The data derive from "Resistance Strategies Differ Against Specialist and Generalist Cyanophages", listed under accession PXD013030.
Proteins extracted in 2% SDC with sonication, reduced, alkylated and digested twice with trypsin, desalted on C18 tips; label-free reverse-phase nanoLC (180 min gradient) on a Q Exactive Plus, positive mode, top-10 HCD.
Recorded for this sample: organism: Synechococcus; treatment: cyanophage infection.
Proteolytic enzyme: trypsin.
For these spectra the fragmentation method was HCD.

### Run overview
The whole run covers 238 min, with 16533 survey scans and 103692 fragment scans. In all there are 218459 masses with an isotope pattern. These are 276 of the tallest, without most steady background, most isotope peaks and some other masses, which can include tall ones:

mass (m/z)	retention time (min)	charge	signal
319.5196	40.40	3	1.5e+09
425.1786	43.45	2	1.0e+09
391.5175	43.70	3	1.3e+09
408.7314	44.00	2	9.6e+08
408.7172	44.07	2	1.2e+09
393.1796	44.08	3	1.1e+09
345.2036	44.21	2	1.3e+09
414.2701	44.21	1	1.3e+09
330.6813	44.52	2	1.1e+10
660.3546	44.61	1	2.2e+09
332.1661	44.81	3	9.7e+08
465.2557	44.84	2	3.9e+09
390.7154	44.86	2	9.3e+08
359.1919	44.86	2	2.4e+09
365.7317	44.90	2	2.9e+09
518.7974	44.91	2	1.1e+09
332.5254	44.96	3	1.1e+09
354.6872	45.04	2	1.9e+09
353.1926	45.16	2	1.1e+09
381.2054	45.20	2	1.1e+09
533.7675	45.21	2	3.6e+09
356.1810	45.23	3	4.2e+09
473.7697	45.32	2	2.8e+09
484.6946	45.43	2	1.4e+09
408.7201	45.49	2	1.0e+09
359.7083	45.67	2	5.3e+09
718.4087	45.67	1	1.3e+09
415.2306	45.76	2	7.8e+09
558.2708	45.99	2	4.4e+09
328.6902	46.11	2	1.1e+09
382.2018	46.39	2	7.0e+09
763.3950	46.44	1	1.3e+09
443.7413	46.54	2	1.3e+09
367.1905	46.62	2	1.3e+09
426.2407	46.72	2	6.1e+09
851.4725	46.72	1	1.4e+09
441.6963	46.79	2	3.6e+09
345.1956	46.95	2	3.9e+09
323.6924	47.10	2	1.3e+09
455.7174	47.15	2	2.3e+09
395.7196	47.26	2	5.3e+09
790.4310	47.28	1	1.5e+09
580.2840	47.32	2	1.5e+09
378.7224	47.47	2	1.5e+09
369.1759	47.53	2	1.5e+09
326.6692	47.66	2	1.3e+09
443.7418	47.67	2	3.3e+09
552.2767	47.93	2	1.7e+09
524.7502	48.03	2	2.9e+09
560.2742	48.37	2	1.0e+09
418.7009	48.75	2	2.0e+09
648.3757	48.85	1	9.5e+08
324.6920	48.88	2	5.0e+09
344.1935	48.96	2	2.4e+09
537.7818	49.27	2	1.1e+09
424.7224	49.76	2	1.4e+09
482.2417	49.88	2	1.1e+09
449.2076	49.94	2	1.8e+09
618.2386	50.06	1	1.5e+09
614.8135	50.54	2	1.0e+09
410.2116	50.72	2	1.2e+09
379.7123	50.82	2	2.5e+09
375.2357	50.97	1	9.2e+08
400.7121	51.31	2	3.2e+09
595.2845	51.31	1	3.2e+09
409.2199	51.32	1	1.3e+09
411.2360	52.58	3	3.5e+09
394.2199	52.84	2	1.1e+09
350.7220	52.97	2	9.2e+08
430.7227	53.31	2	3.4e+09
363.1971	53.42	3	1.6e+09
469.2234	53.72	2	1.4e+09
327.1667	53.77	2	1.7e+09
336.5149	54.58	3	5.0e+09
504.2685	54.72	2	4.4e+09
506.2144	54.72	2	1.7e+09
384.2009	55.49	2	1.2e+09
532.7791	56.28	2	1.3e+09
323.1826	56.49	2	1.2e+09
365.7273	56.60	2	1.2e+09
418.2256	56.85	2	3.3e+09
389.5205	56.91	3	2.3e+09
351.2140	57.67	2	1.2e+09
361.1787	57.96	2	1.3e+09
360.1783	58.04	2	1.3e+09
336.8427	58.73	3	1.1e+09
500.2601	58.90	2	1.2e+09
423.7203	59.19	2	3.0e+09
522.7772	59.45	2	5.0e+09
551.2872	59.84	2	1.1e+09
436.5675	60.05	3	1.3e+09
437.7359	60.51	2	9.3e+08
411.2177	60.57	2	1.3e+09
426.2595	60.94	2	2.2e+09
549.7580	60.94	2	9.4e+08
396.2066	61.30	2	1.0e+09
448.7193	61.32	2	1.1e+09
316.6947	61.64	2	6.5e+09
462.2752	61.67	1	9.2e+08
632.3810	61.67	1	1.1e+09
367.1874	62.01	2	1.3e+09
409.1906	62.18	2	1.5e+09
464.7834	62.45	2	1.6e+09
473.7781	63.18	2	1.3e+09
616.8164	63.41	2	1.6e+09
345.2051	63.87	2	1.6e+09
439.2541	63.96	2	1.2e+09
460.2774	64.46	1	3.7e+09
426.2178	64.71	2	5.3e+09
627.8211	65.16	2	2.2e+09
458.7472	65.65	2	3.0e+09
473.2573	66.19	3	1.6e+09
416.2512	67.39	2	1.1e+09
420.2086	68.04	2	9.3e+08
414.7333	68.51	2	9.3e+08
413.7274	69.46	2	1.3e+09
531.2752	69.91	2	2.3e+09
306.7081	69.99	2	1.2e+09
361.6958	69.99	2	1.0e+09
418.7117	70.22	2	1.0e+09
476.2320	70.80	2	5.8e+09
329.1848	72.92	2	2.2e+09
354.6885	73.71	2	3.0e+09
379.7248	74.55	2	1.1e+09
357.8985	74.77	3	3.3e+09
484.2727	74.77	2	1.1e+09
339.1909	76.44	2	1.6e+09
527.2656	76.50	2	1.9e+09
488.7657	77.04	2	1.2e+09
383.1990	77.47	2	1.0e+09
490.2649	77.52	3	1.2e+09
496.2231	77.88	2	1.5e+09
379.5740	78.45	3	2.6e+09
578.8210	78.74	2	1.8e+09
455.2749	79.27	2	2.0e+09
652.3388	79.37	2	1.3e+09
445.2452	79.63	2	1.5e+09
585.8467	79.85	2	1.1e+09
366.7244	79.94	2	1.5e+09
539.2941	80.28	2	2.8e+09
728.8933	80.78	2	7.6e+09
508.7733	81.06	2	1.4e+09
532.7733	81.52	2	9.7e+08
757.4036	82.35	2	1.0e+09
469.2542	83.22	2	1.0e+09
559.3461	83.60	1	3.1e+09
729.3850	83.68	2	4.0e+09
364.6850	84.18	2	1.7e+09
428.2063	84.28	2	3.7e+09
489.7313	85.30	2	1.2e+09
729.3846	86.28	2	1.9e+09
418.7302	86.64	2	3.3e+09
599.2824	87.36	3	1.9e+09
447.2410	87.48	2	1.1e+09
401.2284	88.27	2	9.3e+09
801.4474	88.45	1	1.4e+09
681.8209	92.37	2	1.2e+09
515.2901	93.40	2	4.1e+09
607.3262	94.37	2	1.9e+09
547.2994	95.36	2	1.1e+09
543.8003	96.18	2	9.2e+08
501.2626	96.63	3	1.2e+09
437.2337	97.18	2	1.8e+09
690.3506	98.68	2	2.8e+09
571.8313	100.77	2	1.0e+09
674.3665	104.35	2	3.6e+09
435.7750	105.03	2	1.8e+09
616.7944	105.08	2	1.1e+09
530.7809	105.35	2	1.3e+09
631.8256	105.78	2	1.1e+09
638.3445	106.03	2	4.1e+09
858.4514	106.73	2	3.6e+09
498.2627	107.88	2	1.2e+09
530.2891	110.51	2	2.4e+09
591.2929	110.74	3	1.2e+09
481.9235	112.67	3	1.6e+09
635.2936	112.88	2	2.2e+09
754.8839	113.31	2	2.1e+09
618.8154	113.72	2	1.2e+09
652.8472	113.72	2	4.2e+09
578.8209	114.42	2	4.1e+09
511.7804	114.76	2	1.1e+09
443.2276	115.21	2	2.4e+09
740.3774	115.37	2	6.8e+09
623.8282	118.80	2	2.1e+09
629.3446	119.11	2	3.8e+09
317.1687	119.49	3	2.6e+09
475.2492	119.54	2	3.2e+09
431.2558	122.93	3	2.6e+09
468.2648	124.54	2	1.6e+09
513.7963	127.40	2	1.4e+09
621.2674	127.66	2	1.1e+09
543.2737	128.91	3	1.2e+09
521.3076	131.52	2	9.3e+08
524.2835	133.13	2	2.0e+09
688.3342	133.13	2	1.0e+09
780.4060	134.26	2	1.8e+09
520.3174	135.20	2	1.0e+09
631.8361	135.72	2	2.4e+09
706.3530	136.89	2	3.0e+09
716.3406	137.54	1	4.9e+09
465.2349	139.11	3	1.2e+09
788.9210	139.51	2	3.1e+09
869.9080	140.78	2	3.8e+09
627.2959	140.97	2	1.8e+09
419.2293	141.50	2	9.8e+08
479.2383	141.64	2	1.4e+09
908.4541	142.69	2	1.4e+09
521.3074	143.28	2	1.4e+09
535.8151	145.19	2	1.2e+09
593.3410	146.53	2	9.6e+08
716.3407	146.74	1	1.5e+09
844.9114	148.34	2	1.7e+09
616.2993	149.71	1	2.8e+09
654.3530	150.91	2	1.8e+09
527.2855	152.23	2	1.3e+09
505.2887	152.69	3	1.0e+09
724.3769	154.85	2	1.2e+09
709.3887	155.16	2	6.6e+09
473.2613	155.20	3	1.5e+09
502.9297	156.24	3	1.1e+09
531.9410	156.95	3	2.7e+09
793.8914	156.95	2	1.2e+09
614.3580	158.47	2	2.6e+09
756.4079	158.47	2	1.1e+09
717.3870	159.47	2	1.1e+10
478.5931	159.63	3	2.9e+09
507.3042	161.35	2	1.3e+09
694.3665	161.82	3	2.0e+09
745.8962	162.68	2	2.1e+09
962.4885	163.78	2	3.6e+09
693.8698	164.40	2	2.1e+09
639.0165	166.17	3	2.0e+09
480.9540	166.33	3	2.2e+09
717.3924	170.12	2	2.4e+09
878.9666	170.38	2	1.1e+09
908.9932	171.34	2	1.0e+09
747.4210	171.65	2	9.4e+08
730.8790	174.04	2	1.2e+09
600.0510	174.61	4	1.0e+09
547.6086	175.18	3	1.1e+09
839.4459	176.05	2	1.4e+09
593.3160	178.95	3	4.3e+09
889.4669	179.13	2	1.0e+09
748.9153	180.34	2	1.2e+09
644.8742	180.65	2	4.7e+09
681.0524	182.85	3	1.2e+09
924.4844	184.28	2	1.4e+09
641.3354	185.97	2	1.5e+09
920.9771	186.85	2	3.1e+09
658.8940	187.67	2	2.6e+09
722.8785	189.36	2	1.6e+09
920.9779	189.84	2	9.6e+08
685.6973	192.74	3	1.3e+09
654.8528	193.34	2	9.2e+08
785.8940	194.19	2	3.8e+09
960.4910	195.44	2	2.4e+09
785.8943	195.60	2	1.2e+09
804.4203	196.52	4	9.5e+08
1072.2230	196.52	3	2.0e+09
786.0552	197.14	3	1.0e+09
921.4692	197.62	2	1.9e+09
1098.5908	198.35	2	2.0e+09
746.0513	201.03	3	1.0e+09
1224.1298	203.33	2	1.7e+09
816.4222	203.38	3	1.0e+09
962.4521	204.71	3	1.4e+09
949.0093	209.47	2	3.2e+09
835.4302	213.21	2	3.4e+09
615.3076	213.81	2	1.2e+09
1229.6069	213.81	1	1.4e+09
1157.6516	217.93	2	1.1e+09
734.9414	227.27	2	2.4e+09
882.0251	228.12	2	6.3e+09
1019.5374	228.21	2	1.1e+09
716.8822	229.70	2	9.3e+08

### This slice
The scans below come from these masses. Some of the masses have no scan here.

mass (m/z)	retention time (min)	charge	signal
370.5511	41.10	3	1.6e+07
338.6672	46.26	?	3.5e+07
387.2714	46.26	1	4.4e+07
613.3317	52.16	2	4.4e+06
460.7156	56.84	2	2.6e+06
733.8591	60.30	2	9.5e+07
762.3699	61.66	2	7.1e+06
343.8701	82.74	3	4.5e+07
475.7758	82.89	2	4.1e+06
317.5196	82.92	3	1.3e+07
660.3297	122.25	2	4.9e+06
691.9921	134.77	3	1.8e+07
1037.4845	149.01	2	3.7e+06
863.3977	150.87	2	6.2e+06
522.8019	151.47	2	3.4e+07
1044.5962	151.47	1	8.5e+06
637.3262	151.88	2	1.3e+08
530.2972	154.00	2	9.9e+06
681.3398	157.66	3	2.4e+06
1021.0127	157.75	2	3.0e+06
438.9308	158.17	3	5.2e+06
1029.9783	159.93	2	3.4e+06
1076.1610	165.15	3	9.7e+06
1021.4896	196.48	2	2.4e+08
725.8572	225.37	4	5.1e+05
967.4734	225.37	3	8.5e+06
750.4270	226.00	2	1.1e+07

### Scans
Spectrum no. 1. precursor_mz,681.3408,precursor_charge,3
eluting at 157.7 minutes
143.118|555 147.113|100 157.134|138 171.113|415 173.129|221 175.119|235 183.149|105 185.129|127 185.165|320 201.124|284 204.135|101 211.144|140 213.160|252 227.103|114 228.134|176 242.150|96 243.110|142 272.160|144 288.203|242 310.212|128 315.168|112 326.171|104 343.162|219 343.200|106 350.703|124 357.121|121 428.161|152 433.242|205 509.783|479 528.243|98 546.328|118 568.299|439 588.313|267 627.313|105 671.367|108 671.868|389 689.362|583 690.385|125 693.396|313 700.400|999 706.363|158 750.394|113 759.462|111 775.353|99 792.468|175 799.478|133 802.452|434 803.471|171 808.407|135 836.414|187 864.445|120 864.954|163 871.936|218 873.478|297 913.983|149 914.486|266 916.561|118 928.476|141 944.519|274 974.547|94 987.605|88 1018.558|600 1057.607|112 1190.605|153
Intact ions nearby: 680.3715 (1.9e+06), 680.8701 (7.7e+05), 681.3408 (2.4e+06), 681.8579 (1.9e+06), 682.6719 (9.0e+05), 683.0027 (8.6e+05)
Ion assignments: {"175.12": "y1", "288.20": "y2", "350.70": "y6(2+)", "528.24": "b7", "627.31": "b8", "700.40": "y6", "799.48": "y7", "864.45": "y17(2+)", "864.95": "y17(2+)+i"}
ID: GAEGAAAVAAAC(cam)N(deam)QVPSLDLR (prob. 50%); alternatively GAEGAAAVAAAC(cam)NQ(deam)VPSLDLR (prob. 15%); alternatively GAEGAAAVAAAC(cam)NQVPSLDLR at M+1 (prob. 15%); alternatively another sequence or form (prob. 20%)

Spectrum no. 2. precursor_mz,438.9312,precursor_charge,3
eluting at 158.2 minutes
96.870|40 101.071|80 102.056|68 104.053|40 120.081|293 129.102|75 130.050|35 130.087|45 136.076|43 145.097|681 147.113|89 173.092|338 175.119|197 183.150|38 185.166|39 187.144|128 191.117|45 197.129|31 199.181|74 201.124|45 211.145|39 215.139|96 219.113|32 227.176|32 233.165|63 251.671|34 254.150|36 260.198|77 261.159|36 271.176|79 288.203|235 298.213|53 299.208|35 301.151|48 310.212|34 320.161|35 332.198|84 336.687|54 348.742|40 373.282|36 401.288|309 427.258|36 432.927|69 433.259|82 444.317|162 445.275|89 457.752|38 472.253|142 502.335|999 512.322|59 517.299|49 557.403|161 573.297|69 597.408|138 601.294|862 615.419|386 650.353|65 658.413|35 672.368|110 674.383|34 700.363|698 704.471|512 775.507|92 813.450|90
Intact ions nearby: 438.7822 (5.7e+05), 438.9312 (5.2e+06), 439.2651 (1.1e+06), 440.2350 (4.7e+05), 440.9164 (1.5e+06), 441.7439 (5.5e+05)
Ion assignments: {"102.06": "E immonium", "175.12": "y1", "187.14": "internal-LT-CO", "197.13": "internal-LT-H2O", "199.18": "internal-IL-CO", "215.14": "internal-LT", "227.18": "internal-IL", "251.67": "y4(2+)", "271.18": "y2-NH3", "288.20": "y2", "299.21": "y5-H2O(2+)", "301.15": "b5(2+)", "348.74": "y6-H2O(2+)", "401.29": "y3", "432.93": "precursor-H2O(3+)", "433.26": "precursor-NH3(3+)", "457.75": "b8(2+)", "472.25": "b4", "502.34": "y4", "573.30": "a5", "597.41": "y5-H2O", "601.29": "b5", "615.42": "y5", "672.37": "a6", "700.36": "b6", "813.45": "b7"}
ID: SRVEEVLTILR (prob. 99%)

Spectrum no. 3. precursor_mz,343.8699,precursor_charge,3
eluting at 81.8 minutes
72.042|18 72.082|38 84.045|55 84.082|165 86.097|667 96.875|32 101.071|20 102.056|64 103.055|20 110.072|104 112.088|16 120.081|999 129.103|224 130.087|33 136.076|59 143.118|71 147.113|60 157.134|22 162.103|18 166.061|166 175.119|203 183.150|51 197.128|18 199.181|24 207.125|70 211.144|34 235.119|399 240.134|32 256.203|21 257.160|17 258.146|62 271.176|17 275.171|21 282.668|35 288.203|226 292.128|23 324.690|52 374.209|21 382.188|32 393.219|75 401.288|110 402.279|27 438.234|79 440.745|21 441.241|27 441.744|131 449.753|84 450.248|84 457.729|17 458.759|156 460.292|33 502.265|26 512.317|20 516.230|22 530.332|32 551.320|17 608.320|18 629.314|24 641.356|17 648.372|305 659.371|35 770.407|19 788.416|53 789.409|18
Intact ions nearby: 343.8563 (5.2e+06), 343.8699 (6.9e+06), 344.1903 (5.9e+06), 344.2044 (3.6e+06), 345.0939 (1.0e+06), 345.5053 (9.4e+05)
Ion assignments: {"84.05": "E-H2O immonium", "84.08": "K-NH3 immonium", "86.10": "L/I immonium", "102.06": "E immonium", "112.09": "R-NH3 immonium", "175.12": "y1", "271.18": "y2-NH3", "288.20": "y2", "401.29": "y3", "449.75": "y7-H2O(2+)", "450.25": "y7-NH3(2+)", "458.76": "y7(2+)", "512.32": "y4-H2O", "516.23": "internal-KEEE", "530.33": "y4", "629.31": "b5", "641.36": "y5-H2O", "659.37": "y5", "770.41": "y6-H2O", "788.42": "y6"}
ID: IKEEELLR (prob. 99%)
Probable co-eluting peptide: FPHPIYQK [z=3] - y1 147.11, y2 275.17, b3 382.19, y3 438.23, y4 551.32, y5 648.37

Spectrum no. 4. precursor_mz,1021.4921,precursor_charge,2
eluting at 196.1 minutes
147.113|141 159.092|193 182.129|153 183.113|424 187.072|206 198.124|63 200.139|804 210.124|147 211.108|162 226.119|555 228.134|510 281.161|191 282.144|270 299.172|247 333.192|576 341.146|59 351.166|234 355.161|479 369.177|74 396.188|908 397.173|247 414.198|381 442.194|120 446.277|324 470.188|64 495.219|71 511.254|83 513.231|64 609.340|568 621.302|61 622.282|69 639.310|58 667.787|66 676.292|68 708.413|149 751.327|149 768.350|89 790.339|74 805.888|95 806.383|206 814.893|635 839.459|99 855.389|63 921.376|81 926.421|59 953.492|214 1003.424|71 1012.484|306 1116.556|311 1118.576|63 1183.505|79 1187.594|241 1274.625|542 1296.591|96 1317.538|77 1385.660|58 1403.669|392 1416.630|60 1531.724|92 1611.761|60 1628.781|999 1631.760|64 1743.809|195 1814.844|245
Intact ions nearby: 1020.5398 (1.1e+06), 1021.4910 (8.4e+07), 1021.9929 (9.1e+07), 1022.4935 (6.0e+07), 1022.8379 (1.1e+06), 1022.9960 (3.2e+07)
Ion assignments: {"147.11": "y1", "159.09": "W immonium", "187.07": "internal-AD", "198.12": "internal-PQ-CO", "200.14": "a2", "210.12": "b2-H2O", "211.11": "b2-NH3", "226.12": "internal-PQ", "228.13": "b2", "281.16": "b3-H2O", "282.14": "b3-NH3", "299.17": "b3", "333.19": "y2", "341.15": "internal-DPQ", "355.16": "internal-PQE", "396.19": "b4-H2O", "397.17": "b4-NH3", "414.20": "b4", "442.19": "internal-PQES", "446.28": "y3", "470.19": "internal-DPQE", "511.25": "b5", "513.23": "internal-PQESA", "609.34": "y4", "621.30": "b6-H2O", "622.28": "b6-NH3", "639.31": "b6", "676.29": "internal-PQESAY", "708.41": "y5", "751.33": "b7-NH3", "768.35": "b7", "805.89": "y13-H2O(2+)", "806.38": "y13-NH3(2+)", "814.89": "y13(2+)", "855.39": "b8", "926.42": "b9", "953.49": "y7", "1012.48": "precursor-H2O(2+)", "1116.56": "y8", "1187.59": "y9", "1274.63": "y10", "1317.54": "b12-NH3", "1385.66": "y11-H2O", "1403.67": "y11", "1531.72": "y12", "1611.76": "y13-NH3", "1628.78": "y13", "1743.81": "y14", "1814.84": "y15"}
ID: QVADPQESAYNMVYLWK (prob. 99%)

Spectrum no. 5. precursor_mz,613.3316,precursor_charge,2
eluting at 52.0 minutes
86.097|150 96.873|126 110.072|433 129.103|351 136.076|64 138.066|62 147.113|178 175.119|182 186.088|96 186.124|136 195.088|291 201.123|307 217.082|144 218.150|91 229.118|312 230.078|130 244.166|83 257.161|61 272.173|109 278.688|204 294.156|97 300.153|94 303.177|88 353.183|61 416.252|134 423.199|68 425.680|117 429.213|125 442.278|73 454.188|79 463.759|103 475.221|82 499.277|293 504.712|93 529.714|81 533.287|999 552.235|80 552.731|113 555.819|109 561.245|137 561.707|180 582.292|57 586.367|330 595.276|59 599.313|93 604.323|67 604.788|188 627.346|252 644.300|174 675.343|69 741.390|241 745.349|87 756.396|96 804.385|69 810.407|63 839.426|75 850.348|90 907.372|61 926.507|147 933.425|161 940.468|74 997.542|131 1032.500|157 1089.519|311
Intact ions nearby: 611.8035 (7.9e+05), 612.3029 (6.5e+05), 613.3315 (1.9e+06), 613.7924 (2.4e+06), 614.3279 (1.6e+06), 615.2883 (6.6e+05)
Ion assignments: {"86.10": "L/I immonium", "129.10": "y1-H2O", "147.11": "y1", "201.12": "a2", "218.15": "y2", "229.12": "b2", "257.16": "internal-AGK", "300.15": "b3", "416.25": "y4", "423.20": "internal-NPNP", "463.76": "y9(2+)", "499.28": "y10(2+)", "555.82": "y11(2+)", "582.29": "b6-NH3", "599.31": "b6", "604.32": "precursor-H2O(2+)", "627.35": "y6", "741.39": "y7", "810.41": "b8", "926.51": "y9", "997.54": "y10"}
ID: DLAGKNPNPTAK (prob. 99%)

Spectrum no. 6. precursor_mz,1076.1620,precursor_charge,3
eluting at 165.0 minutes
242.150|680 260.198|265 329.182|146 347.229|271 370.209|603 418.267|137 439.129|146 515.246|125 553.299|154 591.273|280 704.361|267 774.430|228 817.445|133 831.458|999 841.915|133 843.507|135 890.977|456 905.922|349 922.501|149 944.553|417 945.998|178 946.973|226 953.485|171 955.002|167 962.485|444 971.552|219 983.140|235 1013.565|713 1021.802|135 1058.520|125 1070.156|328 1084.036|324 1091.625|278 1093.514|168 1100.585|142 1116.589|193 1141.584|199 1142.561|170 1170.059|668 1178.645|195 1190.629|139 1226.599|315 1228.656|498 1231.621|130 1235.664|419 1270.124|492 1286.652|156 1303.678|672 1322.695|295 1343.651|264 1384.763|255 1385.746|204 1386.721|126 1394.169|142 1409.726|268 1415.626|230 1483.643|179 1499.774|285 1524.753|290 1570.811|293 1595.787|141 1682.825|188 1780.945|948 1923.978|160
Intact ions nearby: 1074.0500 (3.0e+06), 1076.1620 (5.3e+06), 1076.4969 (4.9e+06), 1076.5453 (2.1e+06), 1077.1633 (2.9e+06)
Ion assignments: {"260.20": "y2", "439.13": "b3", "905.92": "y17(2+)", "1070.16": "precursor-NH3(3+)", "1084.04": "y20(2+)", "1116.59": "y11", "1170.06": "y22(2+)", "1226.60": "y23(2+)", "1231.62": "y12", "1270.12": "y24(2+)", "1343.65": "y25(2+)", "1394.17": "y26(2+)", "1415.63": "b12", "1483.64": "b27(2+)"}
ID: YDC(cam)TFSLGDSLRPGC(cam)QHDASDAAQLAELK at M+1 (prob. 90%)

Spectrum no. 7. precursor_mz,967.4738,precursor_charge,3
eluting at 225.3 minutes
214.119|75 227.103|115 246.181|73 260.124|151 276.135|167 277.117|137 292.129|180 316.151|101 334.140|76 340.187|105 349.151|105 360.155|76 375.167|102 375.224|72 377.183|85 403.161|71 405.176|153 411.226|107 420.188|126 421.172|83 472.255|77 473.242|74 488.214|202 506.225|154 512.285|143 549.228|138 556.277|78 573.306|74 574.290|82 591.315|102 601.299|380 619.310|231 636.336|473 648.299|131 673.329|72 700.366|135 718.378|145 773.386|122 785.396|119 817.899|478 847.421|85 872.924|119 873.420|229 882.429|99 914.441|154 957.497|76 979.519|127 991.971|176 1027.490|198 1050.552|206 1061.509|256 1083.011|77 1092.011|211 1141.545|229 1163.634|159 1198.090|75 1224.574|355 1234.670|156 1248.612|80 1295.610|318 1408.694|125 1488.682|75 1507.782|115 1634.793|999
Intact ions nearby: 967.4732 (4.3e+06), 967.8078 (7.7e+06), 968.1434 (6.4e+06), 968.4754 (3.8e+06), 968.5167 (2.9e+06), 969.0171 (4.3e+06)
Ion assignments: {"227.10": "internal-PE", "246.18": "y2", "276.14": "b3", "277.12": "internal-FE", "292.13": "internal-YQ", "334.14": "internal-GFE", "340.19": "internal-PEL", "349.15": "internal-GYQ", "375.22": "y3", "377.18": "a4", "405.18": "b4", "411.23": "internal-PELA", "420.19": "internal-AGYQ", "421.17": "internal-EAGY", "488.21": "b5-H2O", "506.23": "b5", "512.29": "y4", "574.29": "internal-PELAY", "591.32": "a6", "601.30": "b6-H2O", "619.31": "b6", "700.37": "b7-H2O", "718.38": "b7", "785.40": "y6", "817.90": "y13(2+)", "847.42": "b8", "872.92": "y14-H2O(2+)", "873.42": "y14-NH3(2+)", "914.44": "y7", "991.97": "y16(2+)", "1027.49": "y17(2+)", "1061.51": "y8", "1083.01": "y18-H2O(2+)", "1092.01": "y18(2+)", "1141.55": "y19(2+)", "1198.09": "y20(2+)", "1224.57": "y9", "1248.61": "y21(2+)", "1295.61": "y10", "1408.69": "y11", "1634.79": "y13"}
ID: AGFETLVEAGYQPELAYFEC(cam)LHEVK (prob. 90%)

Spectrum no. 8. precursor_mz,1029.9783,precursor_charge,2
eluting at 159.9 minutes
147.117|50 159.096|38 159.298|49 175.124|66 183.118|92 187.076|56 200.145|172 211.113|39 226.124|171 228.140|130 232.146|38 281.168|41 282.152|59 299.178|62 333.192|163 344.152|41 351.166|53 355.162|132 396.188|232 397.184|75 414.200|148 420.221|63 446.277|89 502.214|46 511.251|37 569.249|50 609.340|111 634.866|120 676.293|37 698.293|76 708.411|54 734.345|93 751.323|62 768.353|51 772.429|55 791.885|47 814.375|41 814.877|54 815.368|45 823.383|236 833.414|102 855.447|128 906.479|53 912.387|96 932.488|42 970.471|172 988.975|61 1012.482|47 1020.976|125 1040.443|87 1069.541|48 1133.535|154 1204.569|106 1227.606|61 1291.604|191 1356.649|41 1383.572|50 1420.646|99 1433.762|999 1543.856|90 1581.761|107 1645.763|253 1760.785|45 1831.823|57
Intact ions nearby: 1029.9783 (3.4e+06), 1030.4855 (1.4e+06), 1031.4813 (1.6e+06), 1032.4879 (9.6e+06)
Against scan 4, the neutral mass is about 16.97 Da heavier. The peaks in common include that scan's b4, b5, b7, y2, y3, y4 and y5. Shifted by that mass: that scan's y7 to 970.47, y8 to 1133.54, y9 to 1204.57, y10 to 1291.60, y11 to 1420.65.
Ion assignments: {"333.19": "y2", "355.16": "internal-PQE", "396.19": "b4-H2O", "414.20": "b4", "446.28": "y3", "511.25": "b5", "609.34": "y4", "676.29": "internal-PQESAY", "708.41": "y5", "751.32": "b7-NH3", "768.35": "b7", "814.38": "y13-H2O(2+)", "814.88": "y13-NH3(2+)", "823.38": "y13(2+)", "855.45": "y6", "906.48": "y7-CH4SO", "970.47": "y7", "1020.98": "precursor-H2O(2+)", "1069.54": "y8-CH4SO", "1133.54": "y8", "1204.57": "y9", "1227.61": "y10-CH4SO", "1291.60": "y10", "1356.65": "y11-CH4SO", "1420.65": "y11", "1581.76": "y13-CH4SO", "1645.76": "y13", "1760.79": "y14", "1831.82": "y15"}
ID: QVADPQESAYN(deam)M(ox)VYLWK (prob. 99%)

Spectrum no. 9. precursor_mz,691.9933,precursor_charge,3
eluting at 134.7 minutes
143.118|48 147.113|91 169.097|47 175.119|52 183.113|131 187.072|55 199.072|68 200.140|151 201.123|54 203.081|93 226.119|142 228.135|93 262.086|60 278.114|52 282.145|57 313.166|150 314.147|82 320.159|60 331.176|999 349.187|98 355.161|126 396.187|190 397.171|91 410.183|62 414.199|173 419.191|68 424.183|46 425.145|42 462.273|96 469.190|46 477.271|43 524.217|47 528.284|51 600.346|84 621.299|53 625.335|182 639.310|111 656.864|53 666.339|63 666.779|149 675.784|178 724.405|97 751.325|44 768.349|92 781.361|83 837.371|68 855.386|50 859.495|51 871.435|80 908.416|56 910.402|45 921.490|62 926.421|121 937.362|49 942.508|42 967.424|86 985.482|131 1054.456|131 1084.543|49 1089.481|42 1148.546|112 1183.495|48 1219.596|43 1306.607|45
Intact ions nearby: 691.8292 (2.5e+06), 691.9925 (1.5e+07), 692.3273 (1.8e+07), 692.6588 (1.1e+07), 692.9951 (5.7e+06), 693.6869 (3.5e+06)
Relative to scan 8, this peptide measures about 15.02 Da heavier. Shared peaks include that scan's b4 and b7. Shifted by that mass: that scan's y7 to 985.48, y8 to 1148.55, y9 to 1219.60, y10 to 1306.61.
Ion assignments: {"147.11": "y1", "187.07": "internal-AD", "200.14": "a2", "226.12": "internal-PQ", "228.14": "b2", "262.09": "internal-NM(ox)", "278.11": "internal-YN", "282.15": "b3-NH3", "331.18": "y2-H2O", "349.19": "y2", "355.16": "internal-PQE", "396.19": "b4-H2O", "397.17": "b4-NH3", "414.20": "b4", "462.27": "y3", "524.22": "internal-YNM(ox)V", "621.30": "b6-H2O", "625.34": "y4", "639.31": "b6", "724.41": "y5", "751.33": "b7-NH3", "768.35": "b7", "837.37": "b8-H2O", "855.39": "b8", "871.44": "y6", "908.42": "b9-H2O", "921.49": "y7-CH4SO", "926.42": "b9", "985.48": "y7", "1084.54": "y8-CH4SO", "1089.48": "b10", "1148.55": "y8", "1219.60": "y9", "1306.61": "y10"}
ID: QVADPQESAYNM(ox)VYLW(ox)K (prob. 90%)

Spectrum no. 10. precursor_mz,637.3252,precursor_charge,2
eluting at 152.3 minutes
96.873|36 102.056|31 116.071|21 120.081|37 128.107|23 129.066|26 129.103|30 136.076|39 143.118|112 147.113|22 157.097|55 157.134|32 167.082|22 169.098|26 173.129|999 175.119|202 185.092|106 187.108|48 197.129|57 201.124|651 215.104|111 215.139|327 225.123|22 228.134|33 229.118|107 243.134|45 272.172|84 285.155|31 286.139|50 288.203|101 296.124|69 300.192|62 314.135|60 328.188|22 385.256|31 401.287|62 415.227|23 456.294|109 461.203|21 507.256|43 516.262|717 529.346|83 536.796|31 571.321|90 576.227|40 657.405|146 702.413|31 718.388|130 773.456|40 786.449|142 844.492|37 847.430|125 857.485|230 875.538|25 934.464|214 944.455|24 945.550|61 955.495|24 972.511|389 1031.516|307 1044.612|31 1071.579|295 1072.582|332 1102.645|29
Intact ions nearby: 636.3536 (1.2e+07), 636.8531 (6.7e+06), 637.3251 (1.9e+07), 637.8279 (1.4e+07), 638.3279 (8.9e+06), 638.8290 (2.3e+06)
Ion assignments: {"102.06": "a1", "120.08": "F immonium", "175.12": "y1", "215.14": "a2", "225.12": "b2-H2O", "243.13": "b2", "272.17": "y2", "296.12": "internal-PSE-H2O", "314.14": "internal-PSE", "385.26": "y3", "456.29": "y4", "461.20": "internal-PSEF", "507.26": "y9-H2O(2+)", "516.26": "y9(2+)", "571.32": "y5", "576.23": "internal-PSEFD", "718.39": "y6", "847.43": "y7", "934.46": "y8", "1031.52": "y9"}
ID: EIPSEFDALPR (prob. 99%)
Probable co-eluting peptide: SIVDAEQQLLR [z=2] - b2 201.12, y2 288.20, b3 300.19, y3 401.29, y4 529.35, y5 657.41, y6 786.45, y7 857.49, y8 972.51, y9 1071.58

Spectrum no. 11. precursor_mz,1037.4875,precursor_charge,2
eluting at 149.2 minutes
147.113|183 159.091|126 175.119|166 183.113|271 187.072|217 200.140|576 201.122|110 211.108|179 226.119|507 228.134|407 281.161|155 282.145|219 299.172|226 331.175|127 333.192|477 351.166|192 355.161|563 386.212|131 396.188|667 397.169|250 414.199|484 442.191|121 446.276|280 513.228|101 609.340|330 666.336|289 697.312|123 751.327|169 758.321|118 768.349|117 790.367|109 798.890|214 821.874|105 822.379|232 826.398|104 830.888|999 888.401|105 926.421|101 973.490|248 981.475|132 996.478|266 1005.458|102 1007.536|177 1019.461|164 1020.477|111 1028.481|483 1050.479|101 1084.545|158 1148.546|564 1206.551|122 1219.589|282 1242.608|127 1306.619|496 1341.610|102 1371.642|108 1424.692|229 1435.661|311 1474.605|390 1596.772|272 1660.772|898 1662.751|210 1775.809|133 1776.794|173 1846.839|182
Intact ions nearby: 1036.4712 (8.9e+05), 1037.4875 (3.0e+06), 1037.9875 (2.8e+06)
Against scan 4, this peptide measures about 31.99 Da heavier. Recurring here: that scan's b3, b4, b7, b9, y1, y2, y3 and y4. Moved by the same mass: scan 4's y8 to 1148.55, y9 to 1219.59, y10 to 1306.62, y11 to 1435.66, y13 to 1660.77.
Ion assignments: {"147.11": "y1", "159.09": "W immonium", "187.07": "internal-AD", "200.14": "a2", "211.11": "b2-NH3", "226.12": "internal-PQ", "228.13": "b2", "281.16": "b3-H2O", "282.15": "b3-NH3", "299.17": "b3", "333.19": "y2", "355.16": "internal-PQE", "396.19": "b4-H2O", "397.17": "b4-NH3", "414.20": "b4", "442.19": "internal-PQES", "446.28": "y3", "513.23": "internal-PQESA", "609.34": "y4", "751.33": "b7-NH3", "768.35": "b7", "822.38": "y13-NH3(2+)", "830.89": "y13(2+)", "888.40": "y14(2+)", "926.42": "b9", "1028.48": "precursor-H2O(2+)", "1148.55": "y8", "1219.59": "y9", "1306.62": "y10", "1435.66": "y11", "1660.77": "y13", "1775.81": "y14", "1846.84": "y15"}
ID: QVADPQESAYNM(diox)VYLWK (prob. 90%)

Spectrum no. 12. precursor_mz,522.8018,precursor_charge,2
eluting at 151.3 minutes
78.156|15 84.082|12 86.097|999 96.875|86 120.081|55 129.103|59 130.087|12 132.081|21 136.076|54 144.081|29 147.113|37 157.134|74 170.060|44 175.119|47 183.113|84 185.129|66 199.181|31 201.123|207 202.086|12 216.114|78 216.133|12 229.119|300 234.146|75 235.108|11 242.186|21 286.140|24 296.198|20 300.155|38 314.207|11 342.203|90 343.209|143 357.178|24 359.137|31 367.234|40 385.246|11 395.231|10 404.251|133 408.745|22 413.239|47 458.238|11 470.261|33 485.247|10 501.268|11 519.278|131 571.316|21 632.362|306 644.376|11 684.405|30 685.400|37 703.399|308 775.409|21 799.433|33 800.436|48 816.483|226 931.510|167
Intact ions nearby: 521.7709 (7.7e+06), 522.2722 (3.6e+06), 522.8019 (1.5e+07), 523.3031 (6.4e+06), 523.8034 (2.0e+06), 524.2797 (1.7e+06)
Ion assignments: {"84.08": "K-NH3 immonium", "86.10": "L/I immonium", "129.10": "y1-H2O", "130.09": "y1-NH3", "147.11": "y1", "157.13": "internal-LA-CO", "185.13": "internal-LA", "201.12": "a2", "216.13": "y2-H2O", "229.12": "b2", "234.15": "y2", "286.14": "internal-IDG", "300.16": "internal-DLA", "314.21": "a3", "342.20": "b3", "357.18": "internal-AIDG", "385.25": "a4", "395.23": "b4-H2O", "404.25": "y4", "408.75": "y8(2+)", "413.24": "b4", "501.27": "y5-H2O", "519.28": "y5", "632.36": "y6", "703.40": "y7", "816.48": "y8", "931.51": "y9"}
ID: LDLAIDGLSK (prob. 99%)

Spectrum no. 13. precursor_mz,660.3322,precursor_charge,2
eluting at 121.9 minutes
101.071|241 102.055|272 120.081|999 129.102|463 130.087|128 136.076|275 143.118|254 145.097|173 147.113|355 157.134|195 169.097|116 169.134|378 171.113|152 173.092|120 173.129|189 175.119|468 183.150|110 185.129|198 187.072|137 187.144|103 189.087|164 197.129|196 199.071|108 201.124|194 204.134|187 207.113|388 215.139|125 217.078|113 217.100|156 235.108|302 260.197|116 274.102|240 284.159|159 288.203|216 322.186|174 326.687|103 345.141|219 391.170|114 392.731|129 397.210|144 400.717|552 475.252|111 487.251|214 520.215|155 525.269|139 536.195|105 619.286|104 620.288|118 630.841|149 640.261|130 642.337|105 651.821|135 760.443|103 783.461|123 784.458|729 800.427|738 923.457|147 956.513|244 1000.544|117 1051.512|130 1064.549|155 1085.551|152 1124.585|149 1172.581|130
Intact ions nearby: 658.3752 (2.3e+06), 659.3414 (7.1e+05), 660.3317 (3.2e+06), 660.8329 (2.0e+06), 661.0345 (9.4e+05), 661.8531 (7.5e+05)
Ion assignments: {"102.06": "E immonium", "120.08": "F immonium", "129.10": "y1-H2O", "130.09": "y1-NH3", "147.11": "y1", "207.11": "a2", "217.10": "b2-H2O", "235.11": "b2", "260.20": "y2", "274.10": "internal-SEG", "392.73": "y7(2+)", "525.27": "internal-PELNA", "536.20": "b5", "651.82": "precursor-NH3(2+)", "784.46": "y7", "956.51": "y9", "1085.55": "y10", "1172.58": "y11"}
ID: FSEGDPELNAIK (prob. 99%)

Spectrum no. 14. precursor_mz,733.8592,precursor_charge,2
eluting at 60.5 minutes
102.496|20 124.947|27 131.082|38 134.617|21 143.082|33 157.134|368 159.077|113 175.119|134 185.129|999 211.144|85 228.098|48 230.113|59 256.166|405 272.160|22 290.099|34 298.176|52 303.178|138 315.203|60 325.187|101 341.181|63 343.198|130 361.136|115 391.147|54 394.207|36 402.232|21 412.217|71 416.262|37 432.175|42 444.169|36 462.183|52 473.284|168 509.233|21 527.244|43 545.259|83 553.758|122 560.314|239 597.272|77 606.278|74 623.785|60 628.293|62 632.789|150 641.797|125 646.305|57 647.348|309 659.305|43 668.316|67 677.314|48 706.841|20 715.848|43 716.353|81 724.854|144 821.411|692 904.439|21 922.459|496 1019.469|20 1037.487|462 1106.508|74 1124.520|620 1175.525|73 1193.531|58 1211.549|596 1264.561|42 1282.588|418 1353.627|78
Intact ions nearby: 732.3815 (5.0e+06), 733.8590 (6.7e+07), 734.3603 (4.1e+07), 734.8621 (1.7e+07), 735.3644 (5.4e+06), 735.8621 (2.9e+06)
Ion assignments: {"131.08": "internal-AS-CO", "143.08": "internal-AA", "157.13": "a2", "159.08": "internal-AS", "175.12": "y1", "185.13": "b2", "230.11": "internal-AAS", "256.17": "b3", "290.10": "internal-SSD", "303.18": "y2", "315.20": "a4", "325.19": "b4-H2O", "343.20": "b4", "361.14": "internal-ASSD", "391.15": "internal-SSDT", "412.22": "b5-H2O", "416.26": "y3", "473.28": "y4", "527.24": "b6-H2O", "545.26": "b6", "553.76": "y11-H2O(2+)", "560.31": "y5", "597.27": "y12-H2O(2+)", "606.28": "y12(2+)", "628.29": "b7-H2O", "632.79": "y13-H2O(2+)", "641.80": "y13(2+)", "646.31": "b7", "647.35": "y6", "668.32": "y14-H2O(2+)", "677.31": "y14(2+)", "724.85": "precursor-H2O(2+)", "821.41": "y8", "922.46": "y9", "1019.47": "y10-H2O", "1037.49": "y10", "1106.51": "y11-H2O", "1124.52": "y11", "1193.53": "y12-H2O", "1211.55": "y12", "1282.59": "y13", "1353.63": "y14"}
ID: LAASSDTSSSSGLQR (prob. 99%)

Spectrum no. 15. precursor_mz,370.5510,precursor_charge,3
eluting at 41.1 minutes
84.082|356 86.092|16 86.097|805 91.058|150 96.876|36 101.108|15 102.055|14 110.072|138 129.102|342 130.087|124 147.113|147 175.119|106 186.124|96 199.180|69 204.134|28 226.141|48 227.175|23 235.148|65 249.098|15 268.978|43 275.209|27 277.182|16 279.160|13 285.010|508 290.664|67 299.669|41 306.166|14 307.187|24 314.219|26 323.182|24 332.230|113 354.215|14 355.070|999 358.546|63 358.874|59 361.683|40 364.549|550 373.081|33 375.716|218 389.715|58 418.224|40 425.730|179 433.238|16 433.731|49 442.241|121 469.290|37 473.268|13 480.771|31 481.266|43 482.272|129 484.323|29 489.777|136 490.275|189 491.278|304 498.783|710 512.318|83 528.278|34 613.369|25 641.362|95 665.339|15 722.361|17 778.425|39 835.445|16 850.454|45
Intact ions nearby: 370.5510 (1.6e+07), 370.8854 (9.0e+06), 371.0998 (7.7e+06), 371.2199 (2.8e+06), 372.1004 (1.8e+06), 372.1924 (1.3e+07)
Ion assignments: {"84.08": "K-NH3 immonium", "86.10": "L/I immonium", "101.11": "K immonium", "102.06": "E immonium", "110.07": "H immonium", "129.10": "y1-H2O", "130.09": "y1-NH3", "147.11": "y1", "186.12": "internal-GK", "199.18": "a2", "227.18": "b2", "235.15": "y4(2+)", "275.21": "y2", "290.66": "y5-H2O(2+)", "299.67": "y5(2+)", "314.22": "y3-H2O", "323.18": "internal-HGK", "332.23": "y3", "364.55": "precursor-H2O(3+)", "389.72": "b6(2+)", "418.22": "b7(2+)", "433.24": "y7-H2O(2+)", "433.73": "y7-NH3(2+)", "442.24": "y7(2+)", "469.29": "y4", "473.27": "b8-H2O(2+)", "482.27": "b8(2+)", "484.32": "a4", "489.78": "y8-H2O(2+)", "490.28": "y8-NH3(2+)", "498.78": "y8(2+)", "512.32": "b4", "528.28": "internal-LREE", "613.37": "a5", "641.36": "b5", "778.43": "b6", "835.45": "b7"}
ID: ILREEHGKK (prob. 90%)

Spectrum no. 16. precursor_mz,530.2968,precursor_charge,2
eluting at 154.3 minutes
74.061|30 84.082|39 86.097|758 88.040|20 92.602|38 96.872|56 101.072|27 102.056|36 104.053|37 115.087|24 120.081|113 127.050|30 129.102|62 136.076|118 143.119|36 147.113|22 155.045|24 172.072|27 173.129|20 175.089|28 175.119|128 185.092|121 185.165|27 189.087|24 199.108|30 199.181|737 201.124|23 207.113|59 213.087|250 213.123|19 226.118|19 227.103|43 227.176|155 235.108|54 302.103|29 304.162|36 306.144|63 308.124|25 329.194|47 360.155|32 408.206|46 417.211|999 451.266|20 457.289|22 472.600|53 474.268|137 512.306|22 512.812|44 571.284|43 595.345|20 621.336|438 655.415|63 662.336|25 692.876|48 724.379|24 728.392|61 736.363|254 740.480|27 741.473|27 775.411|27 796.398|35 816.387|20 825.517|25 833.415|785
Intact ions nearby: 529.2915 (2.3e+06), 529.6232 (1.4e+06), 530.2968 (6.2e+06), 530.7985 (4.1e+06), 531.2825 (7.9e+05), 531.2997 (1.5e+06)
Ion assignments: {"86.10": "L/I immonium", "88.04": "D immonium", "102.06": "E immonium", "120.08": "F immonium", "175.12": "y1", "185.09": "internal-PD-CO", "199.18": "a2", "213.09": "internal-PD", "227.18": "b2", "304.16": "y2", "360.16": "internal-PDF", "408.21": "y7-H2O(2+)", "417.21": "y7(2+)", "474.27": "y4", "621.34": "y5", "736.36": "y6", "816.39": "y7-NH3", "833.42": "y7"}
ID: LIPDFGIER (prob. 99%)

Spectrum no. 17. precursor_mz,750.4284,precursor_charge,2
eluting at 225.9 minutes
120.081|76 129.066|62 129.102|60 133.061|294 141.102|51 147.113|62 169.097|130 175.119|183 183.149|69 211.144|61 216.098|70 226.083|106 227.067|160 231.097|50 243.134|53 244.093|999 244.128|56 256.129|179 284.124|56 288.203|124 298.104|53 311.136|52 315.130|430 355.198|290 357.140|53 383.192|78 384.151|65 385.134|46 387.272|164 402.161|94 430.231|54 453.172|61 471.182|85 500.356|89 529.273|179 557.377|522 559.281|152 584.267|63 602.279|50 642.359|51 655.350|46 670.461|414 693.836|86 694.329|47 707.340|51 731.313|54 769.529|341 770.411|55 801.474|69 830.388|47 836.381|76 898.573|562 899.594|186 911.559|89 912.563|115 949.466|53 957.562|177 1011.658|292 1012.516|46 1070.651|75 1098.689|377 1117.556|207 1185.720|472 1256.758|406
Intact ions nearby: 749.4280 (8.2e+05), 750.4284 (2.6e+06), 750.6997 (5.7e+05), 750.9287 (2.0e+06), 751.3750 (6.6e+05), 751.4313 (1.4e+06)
Ion assignments: {"175.12": "y1", "216.10": "a2", "226.08": "b2-H2O", "227.07": "b2-NH3", "243.13": "internal-LE", "244.09": "b2", "288.20": "y2", "298.10": "b3-NH3", "315.13": "b3", "384.15": "b4-H2O", "385.13": "b4-NH3", "387.27": "y3", "402.16": "b4", "471.18": "b5-H2O", "500.36": "y4", "557.38": "y5", "584.27": "b6-H2O", "602.28": "b6", "670.46": "y6", "769.53": "y7", "830.39": "b8", "898.57": "y8", "1011.66": "y9", "1098.69": "y10", "1185.72": "y11", "1256.76": "y12"}
ID: DQASSLEVLGLVLR (prob. 99%)

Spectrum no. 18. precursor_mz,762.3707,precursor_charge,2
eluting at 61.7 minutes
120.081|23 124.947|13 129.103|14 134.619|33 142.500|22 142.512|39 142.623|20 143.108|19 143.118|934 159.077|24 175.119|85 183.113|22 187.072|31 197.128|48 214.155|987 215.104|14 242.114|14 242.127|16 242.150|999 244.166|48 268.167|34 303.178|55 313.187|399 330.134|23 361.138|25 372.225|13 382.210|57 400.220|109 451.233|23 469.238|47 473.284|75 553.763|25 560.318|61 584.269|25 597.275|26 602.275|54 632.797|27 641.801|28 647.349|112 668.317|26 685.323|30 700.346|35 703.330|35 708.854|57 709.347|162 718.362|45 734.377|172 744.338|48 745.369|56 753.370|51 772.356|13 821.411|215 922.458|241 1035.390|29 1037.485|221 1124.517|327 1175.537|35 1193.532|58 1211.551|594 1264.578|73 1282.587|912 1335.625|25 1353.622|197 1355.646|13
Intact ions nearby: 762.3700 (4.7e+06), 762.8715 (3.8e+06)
Relative to scan 14, this peptide measures about 57.02 Da heavier. Recurring here: that scan's y8, y9, y10, y11, y12, y13, y13(2+) and y14. Shifted by that mass: scan 14's b2 to 242.15, b3 to 313.19, b4 to 400.22, b6 to 602.28, b7 to 703.33.
Ion assignments: {"143.12": "a1", "159.08": "internal-AS", "175.12": "y1", "214.16": "a2", "242.15": "b2", "303.18": "y2", "313.19": "b3", "361.14": "internal-ASSD", "372.23": "a4", "382.21": "b4-H2O", "400.22": "b4", "469.24": "b5-H2O", "473.28": "y4", "553.76": "y11-H2O(2+)", "560.32": "y5", "584.27": "b6-H2O", "597.28": "y12-H2O(2+)", "602.28": "b6", "632.80": "y13-H2O(2+)", "641.80": "y13(2+)", "647.35": "y6", "668.32": "y14-H2O(2+)", "685.32": "b7-H2O", "703.33": "b7", "734.38": "y7", "753.37": "precursor-H2O(2+)", "772.36": "b8-H2O", "821.41": "y8", "922.46": "y9", "1037.49": "y10", "1124.52": "y11", "1193.53": "y12-H2O", "1211.55": "y12", "1264.58": "y13-H2O", "1282.59": "y13", "1335.63": "y14-H2O", "1353.62": "y14"}
ID: (cam)-LAASSDTSSSSGLQR (prob. 85%); alternatively another sequence or form (prob. 15%)

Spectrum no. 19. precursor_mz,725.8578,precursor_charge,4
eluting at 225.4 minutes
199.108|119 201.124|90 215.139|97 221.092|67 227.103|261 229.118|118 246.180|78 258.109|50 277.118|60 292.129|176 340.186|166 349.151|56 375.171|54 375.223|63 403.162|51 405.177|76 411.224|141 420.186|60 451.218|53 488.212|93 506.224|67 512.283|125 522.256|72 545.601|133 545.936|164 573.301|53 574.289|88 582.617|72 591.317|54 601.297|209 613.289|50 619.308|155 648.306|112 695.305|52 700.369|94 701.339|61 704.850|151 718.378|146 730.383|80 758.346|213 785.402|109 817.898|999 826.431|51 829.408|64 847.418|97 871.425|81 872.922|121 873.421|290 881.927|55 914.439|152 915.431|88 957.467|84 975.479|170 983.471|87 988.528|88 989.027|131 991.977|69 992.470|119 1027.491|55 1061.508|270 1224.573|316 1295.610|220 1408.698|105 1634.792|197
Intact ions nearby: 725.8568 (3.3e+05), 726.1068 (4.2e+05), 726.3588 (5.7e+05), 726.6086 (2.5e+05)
Same neutral mass as scan 7, at another charge and at about the same time. Shared peaks include that scan's y8, y9, y10, y11, y13, y13(2+), y16(2+) and y17(2+).
Ion assignments: {"199.11": "internal-PE-CO", "201.12": "internal-VE-CO", "215.14": "internal-TL", "221.09": "internal-GY", "227.10": "internal-PE", "229.12": "internal-VE", "246.18": "y2", "258.11": "internal-EAG", "277.12": "internal-FE", "292.13": "internal-YQ", "340.19": "internal-PEL", "349.15": "internal-GYQ", "375.22": "y3", "403.16": "internal-EC(cam)L", "405.18": "b4", "411.22": "internal-PELA", "420.19": "internal-AGYQ", "488.21": "b5-H2O", "506.22": "b5", "512.28": "y4", "522.26": "y8-H2O(2+)", "545.60": "y13(3+)", "545.94": "y13(3+)+i", "574.29": "internal-PELAY", "591.32": "a6", "601.30": "b6-H2O", "619.31": "b6", "648.31": "y10(2+)", "700.37": "b7-H2O", "704.85": "y11(2+)", "718.38": "b7", "785.40": "y6", "817.90": "y13(2+)", "829.41": "b8-H2O", "847.42": "b8", "872.92": "y14-H2O(2+)", "873.42": "y14-NH3(2+)", "881.93": "y14(2+)", "914.44": "y7", "957.47": "b10-H2O", "975.48": "b10", "991.98": "y16(2+)", "1027.49": "y17(2+)", "1061.51": "y8", "1224.57": "y9", "1295.61": "y10", "1408.70": "y11", "1634.79": "y13"}
ID: AGFETLVEAGYQPELAYFEC(cam)LHEVK (prob. 90%)

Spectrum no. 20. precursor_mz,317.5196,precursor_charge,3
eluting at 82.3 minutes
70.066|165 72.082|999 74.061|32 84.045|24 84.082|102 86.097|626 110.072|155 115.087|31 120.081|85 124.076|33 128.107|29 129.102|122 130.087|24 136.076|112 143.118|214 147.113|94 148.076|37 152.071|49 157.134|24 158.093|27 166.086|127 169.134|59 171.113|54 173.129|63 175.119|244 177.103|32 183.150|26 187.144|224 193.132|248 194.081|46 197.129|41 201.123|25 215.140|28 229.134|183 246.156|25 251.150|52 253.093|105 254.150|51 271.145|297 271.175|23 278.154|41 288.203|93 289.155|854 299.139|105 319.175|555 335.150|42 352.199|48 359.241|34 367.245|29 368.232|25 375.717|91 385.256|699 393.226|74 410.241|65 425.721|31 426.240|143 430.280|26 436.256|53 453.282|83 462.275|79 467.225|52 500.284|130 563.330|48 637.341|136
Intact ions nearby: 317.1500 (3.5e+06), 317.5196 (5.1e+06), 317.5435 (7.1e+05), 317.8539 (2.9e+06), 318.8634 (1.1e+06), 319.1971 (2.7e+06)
Ion assignments: {"70.07": "P immonium", "72.08": "V immonium", "74.06": "T immonium", "86.10": "L/I immonium", "110.07": "H immonium", "158.09": "y1-NH3", "173.13": "a2", "175.12": "y1", "187.14": "internal-TL-CO", "193.13": "y3(2+)", "197.13": "internal-TL-H2O", "201.12": "b2", "215.14": "internal-TL", "251.15": "internal-LH", "253.09": "internal-HD", "271.18": "y2-NH3", "288.20": "y2", "319.18": "y5(2+)", "352.20": "internal-TLH", "367.25": "y3-H2O", "368.23": "y3-NH3", "375.72": "y6(2+)", "385.26": "y3", "426.24": "y7(2+)", "467.23": "internal-TLHD", "500.28": "y4", "637.34": "y5"}
ID: VTLHDPIR (prob. 99%)

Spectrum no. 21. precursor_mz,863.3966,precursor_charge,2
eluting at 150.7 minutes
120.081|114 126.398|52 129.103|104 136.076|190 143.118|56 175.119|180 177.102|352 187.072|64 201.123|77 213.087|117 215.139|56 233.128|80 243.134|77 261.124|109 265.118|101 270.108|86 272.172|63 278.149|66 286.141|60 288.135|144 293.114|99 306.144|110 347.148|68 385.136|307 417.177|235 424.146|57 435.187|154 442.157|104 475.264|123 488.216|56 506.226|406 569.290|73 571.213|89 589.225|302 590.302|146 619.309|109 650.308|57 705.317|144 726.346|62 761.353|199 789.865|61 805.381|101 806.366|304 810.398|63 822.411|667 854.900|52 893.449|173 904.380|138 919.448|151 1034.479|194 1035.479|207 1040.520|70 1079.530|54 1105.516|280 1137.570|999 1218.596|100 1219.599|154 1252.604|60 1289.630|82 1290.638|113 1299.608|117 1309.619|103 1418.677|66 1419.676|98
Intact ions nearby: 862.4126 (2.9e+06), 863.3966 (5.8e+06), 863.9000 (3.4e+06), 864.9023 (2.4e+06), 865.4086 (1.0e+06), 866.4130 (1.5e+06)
Ion assignments: {"120.08": "F immonium", "136.08": "Y immonium", "175.12": "y1", "177.10": "a2", "213.09": "internal-PD", "270.11": "internal-GPD", "385.14": "internal-PDGD", "417.18": "b4", "569.29": "y10(2+)", "571.21": "b6-H2O", "589.23": "b6", "761.35": "y14(2+)", "789.87": "y15(2+)", "805.38": "y7-NH3", "822.41": "y7", "893.45": "y8", "904.38": "b9", "1040.52": "y9", "1137.57": "y10", "1252.60": "y11", "1309.62": "y12"}
ID: FGPDGDPFAPQTSYAR (prob. 99%)

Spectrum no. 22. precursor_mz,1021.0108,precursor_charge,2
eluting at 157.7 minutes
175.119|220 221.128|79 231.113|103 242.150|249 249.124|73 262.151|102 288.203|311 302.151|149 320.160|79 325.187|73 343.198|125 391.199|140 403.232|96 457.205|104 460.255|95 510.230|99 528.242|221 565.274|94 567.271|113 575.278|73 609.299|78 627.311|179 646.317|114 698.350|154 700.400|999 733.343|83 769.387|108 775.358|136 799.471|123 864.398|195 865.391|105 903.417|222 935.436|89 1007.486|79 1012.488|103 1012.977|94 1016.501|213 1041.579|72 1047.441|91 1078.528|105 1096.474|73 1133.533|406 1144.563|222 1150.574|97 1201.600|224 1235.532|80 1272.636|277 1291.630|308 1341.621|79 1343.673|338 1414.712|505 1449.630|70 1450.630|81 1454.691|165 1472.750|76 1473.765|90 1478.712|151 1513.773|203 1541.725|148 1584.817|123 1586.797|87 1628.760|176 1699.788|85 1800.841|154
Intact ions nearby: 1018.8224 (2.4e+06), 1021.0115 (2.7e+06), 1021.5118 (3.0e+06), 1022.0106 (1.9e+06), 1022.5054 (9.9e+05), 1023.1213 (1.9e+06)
Ion assignments: {"175.12": "y1", "288.20": "y2", "325.19": "internal-QVP", "403.23": "y3", "457.21": "b6", "510.23": "b7-H2O", "528.24": "b7", "609.30": "b8-H2O", "627.31": "b8", "698.35": "b9", "700.40": "y6", "769.39": "b10", "799.47": "y7", "1012.49": "precursor-NH3(2+)", "1041.58": "y9", "1201.60": "y10", "1272.64": "y11", "1341.62": "b15", "1343.67": "y12", "1414.71": "y13", "1513.77": "y14", "1584.82": "y15"}
ID: GAEGAAAVAAAC(cam)NQVPSLDLR (prob. 99%)
Probable co-eluting peptide: LQTASSYFQLQEADEGVR [z=2] - b2 242.15, b3 343.20, y4 460.26, y5 575.28, y6 646.32, y7 775.36, y8 903.42, y9 1016.50, y10 1144.56, y11 1291.63, y12 1454.69, y13 1541.73, y14 1628.76, y15 1699.79, y16 1800.84

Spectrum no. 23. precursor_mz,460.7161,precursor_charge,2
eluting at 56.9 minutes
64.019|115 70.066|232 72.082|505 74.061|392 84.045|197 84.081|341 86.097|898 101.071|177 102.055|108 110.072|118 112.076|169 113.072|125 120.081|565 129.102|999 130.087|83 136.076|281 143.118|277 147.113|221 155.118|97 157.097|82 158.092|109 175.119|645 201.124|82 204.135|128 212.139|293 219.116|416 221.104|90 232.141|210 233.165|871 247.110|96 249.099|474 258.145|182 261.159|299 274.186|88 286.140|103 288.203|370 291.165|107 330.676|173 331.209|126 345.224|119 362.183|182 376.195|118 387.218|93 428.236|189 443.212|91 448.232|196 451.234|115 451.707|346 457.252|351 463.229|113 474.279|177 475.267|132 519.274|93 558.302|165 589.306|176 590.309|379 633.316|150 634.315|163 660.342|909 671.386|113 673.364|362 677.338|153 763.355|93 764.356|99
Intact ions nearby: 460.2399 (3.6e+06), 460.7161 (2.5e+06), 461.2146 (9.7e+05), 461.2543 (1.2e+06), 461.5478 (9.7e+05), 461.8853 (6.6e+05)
Ion assignments: {"74.06": "T immonium", "84.05": "Q-NH3 immonium", "101.07": "a1", "158.09": "y1-NH3", "175.12": "y1", "451.71": "precursor-H2O(2+)", "590.31": "y4", "677.34": "y5"}
ID: QDSQWTR (prob. 50%); alternatively another sequence or form (prob. 50%)

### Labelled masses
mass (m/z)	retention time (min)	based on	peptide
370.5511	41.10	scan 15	ILREEHGKK
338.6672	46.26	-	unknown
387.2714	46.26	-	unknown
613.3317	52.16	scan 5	DLAGKNPNPTAK
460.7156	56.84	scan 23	QDSQWTR (only a guess)
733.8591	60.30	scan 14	LAASSDTSSSSGLQR
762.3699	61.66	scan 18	(cam)-LAASSDTSSSSGLQR
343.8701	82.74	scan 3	IKEEELLR
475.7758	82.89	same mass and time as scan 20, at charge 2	VTLHDPIR
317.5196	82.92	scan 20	VTLHDPIR
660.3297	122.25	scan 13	FSEGDPELNAIK
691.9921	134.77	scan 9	QVADPQESAYNM(ox)VYLW(ox)K
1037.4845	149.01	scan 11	QVADPQESAYNM(diox)VYLWK
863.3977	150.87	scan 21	FGPDGDPFAPQTSYAR
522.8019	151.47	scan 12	LDLAIDGLSK
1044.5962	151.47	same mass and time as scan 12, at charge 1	LDLAIDGLSK
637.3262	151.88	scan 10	EIPSEFDALPR
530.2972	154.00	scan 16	LIPDFGIER
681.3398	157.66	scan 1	GAEGAAAVAAAC(cam)N(deam)QVPSLDLR (only a guess)
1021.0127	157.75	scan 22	GAEGAAAVAAAC(cam)NQVPSLDLR
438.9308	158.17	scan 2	SRVEEVLTILR
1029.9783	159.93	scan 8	QVADPQESAYN(deam)M(ox)VYLWK
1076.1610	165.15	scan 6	YDC(cam)TFSLGDSLRPGC(cam)QHDASDAAQLAELK at M+1
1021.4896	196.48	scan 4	QVADPQESAYNMVYLWK
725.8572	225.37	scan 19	AGFETLVEAGYQPELAYFEC(cam)LHEVK
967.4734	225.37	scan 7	AGFETLVEAGYQPELAYFEC(cam)LHEVK
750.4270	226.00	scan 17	DQASSLEVLGLVLR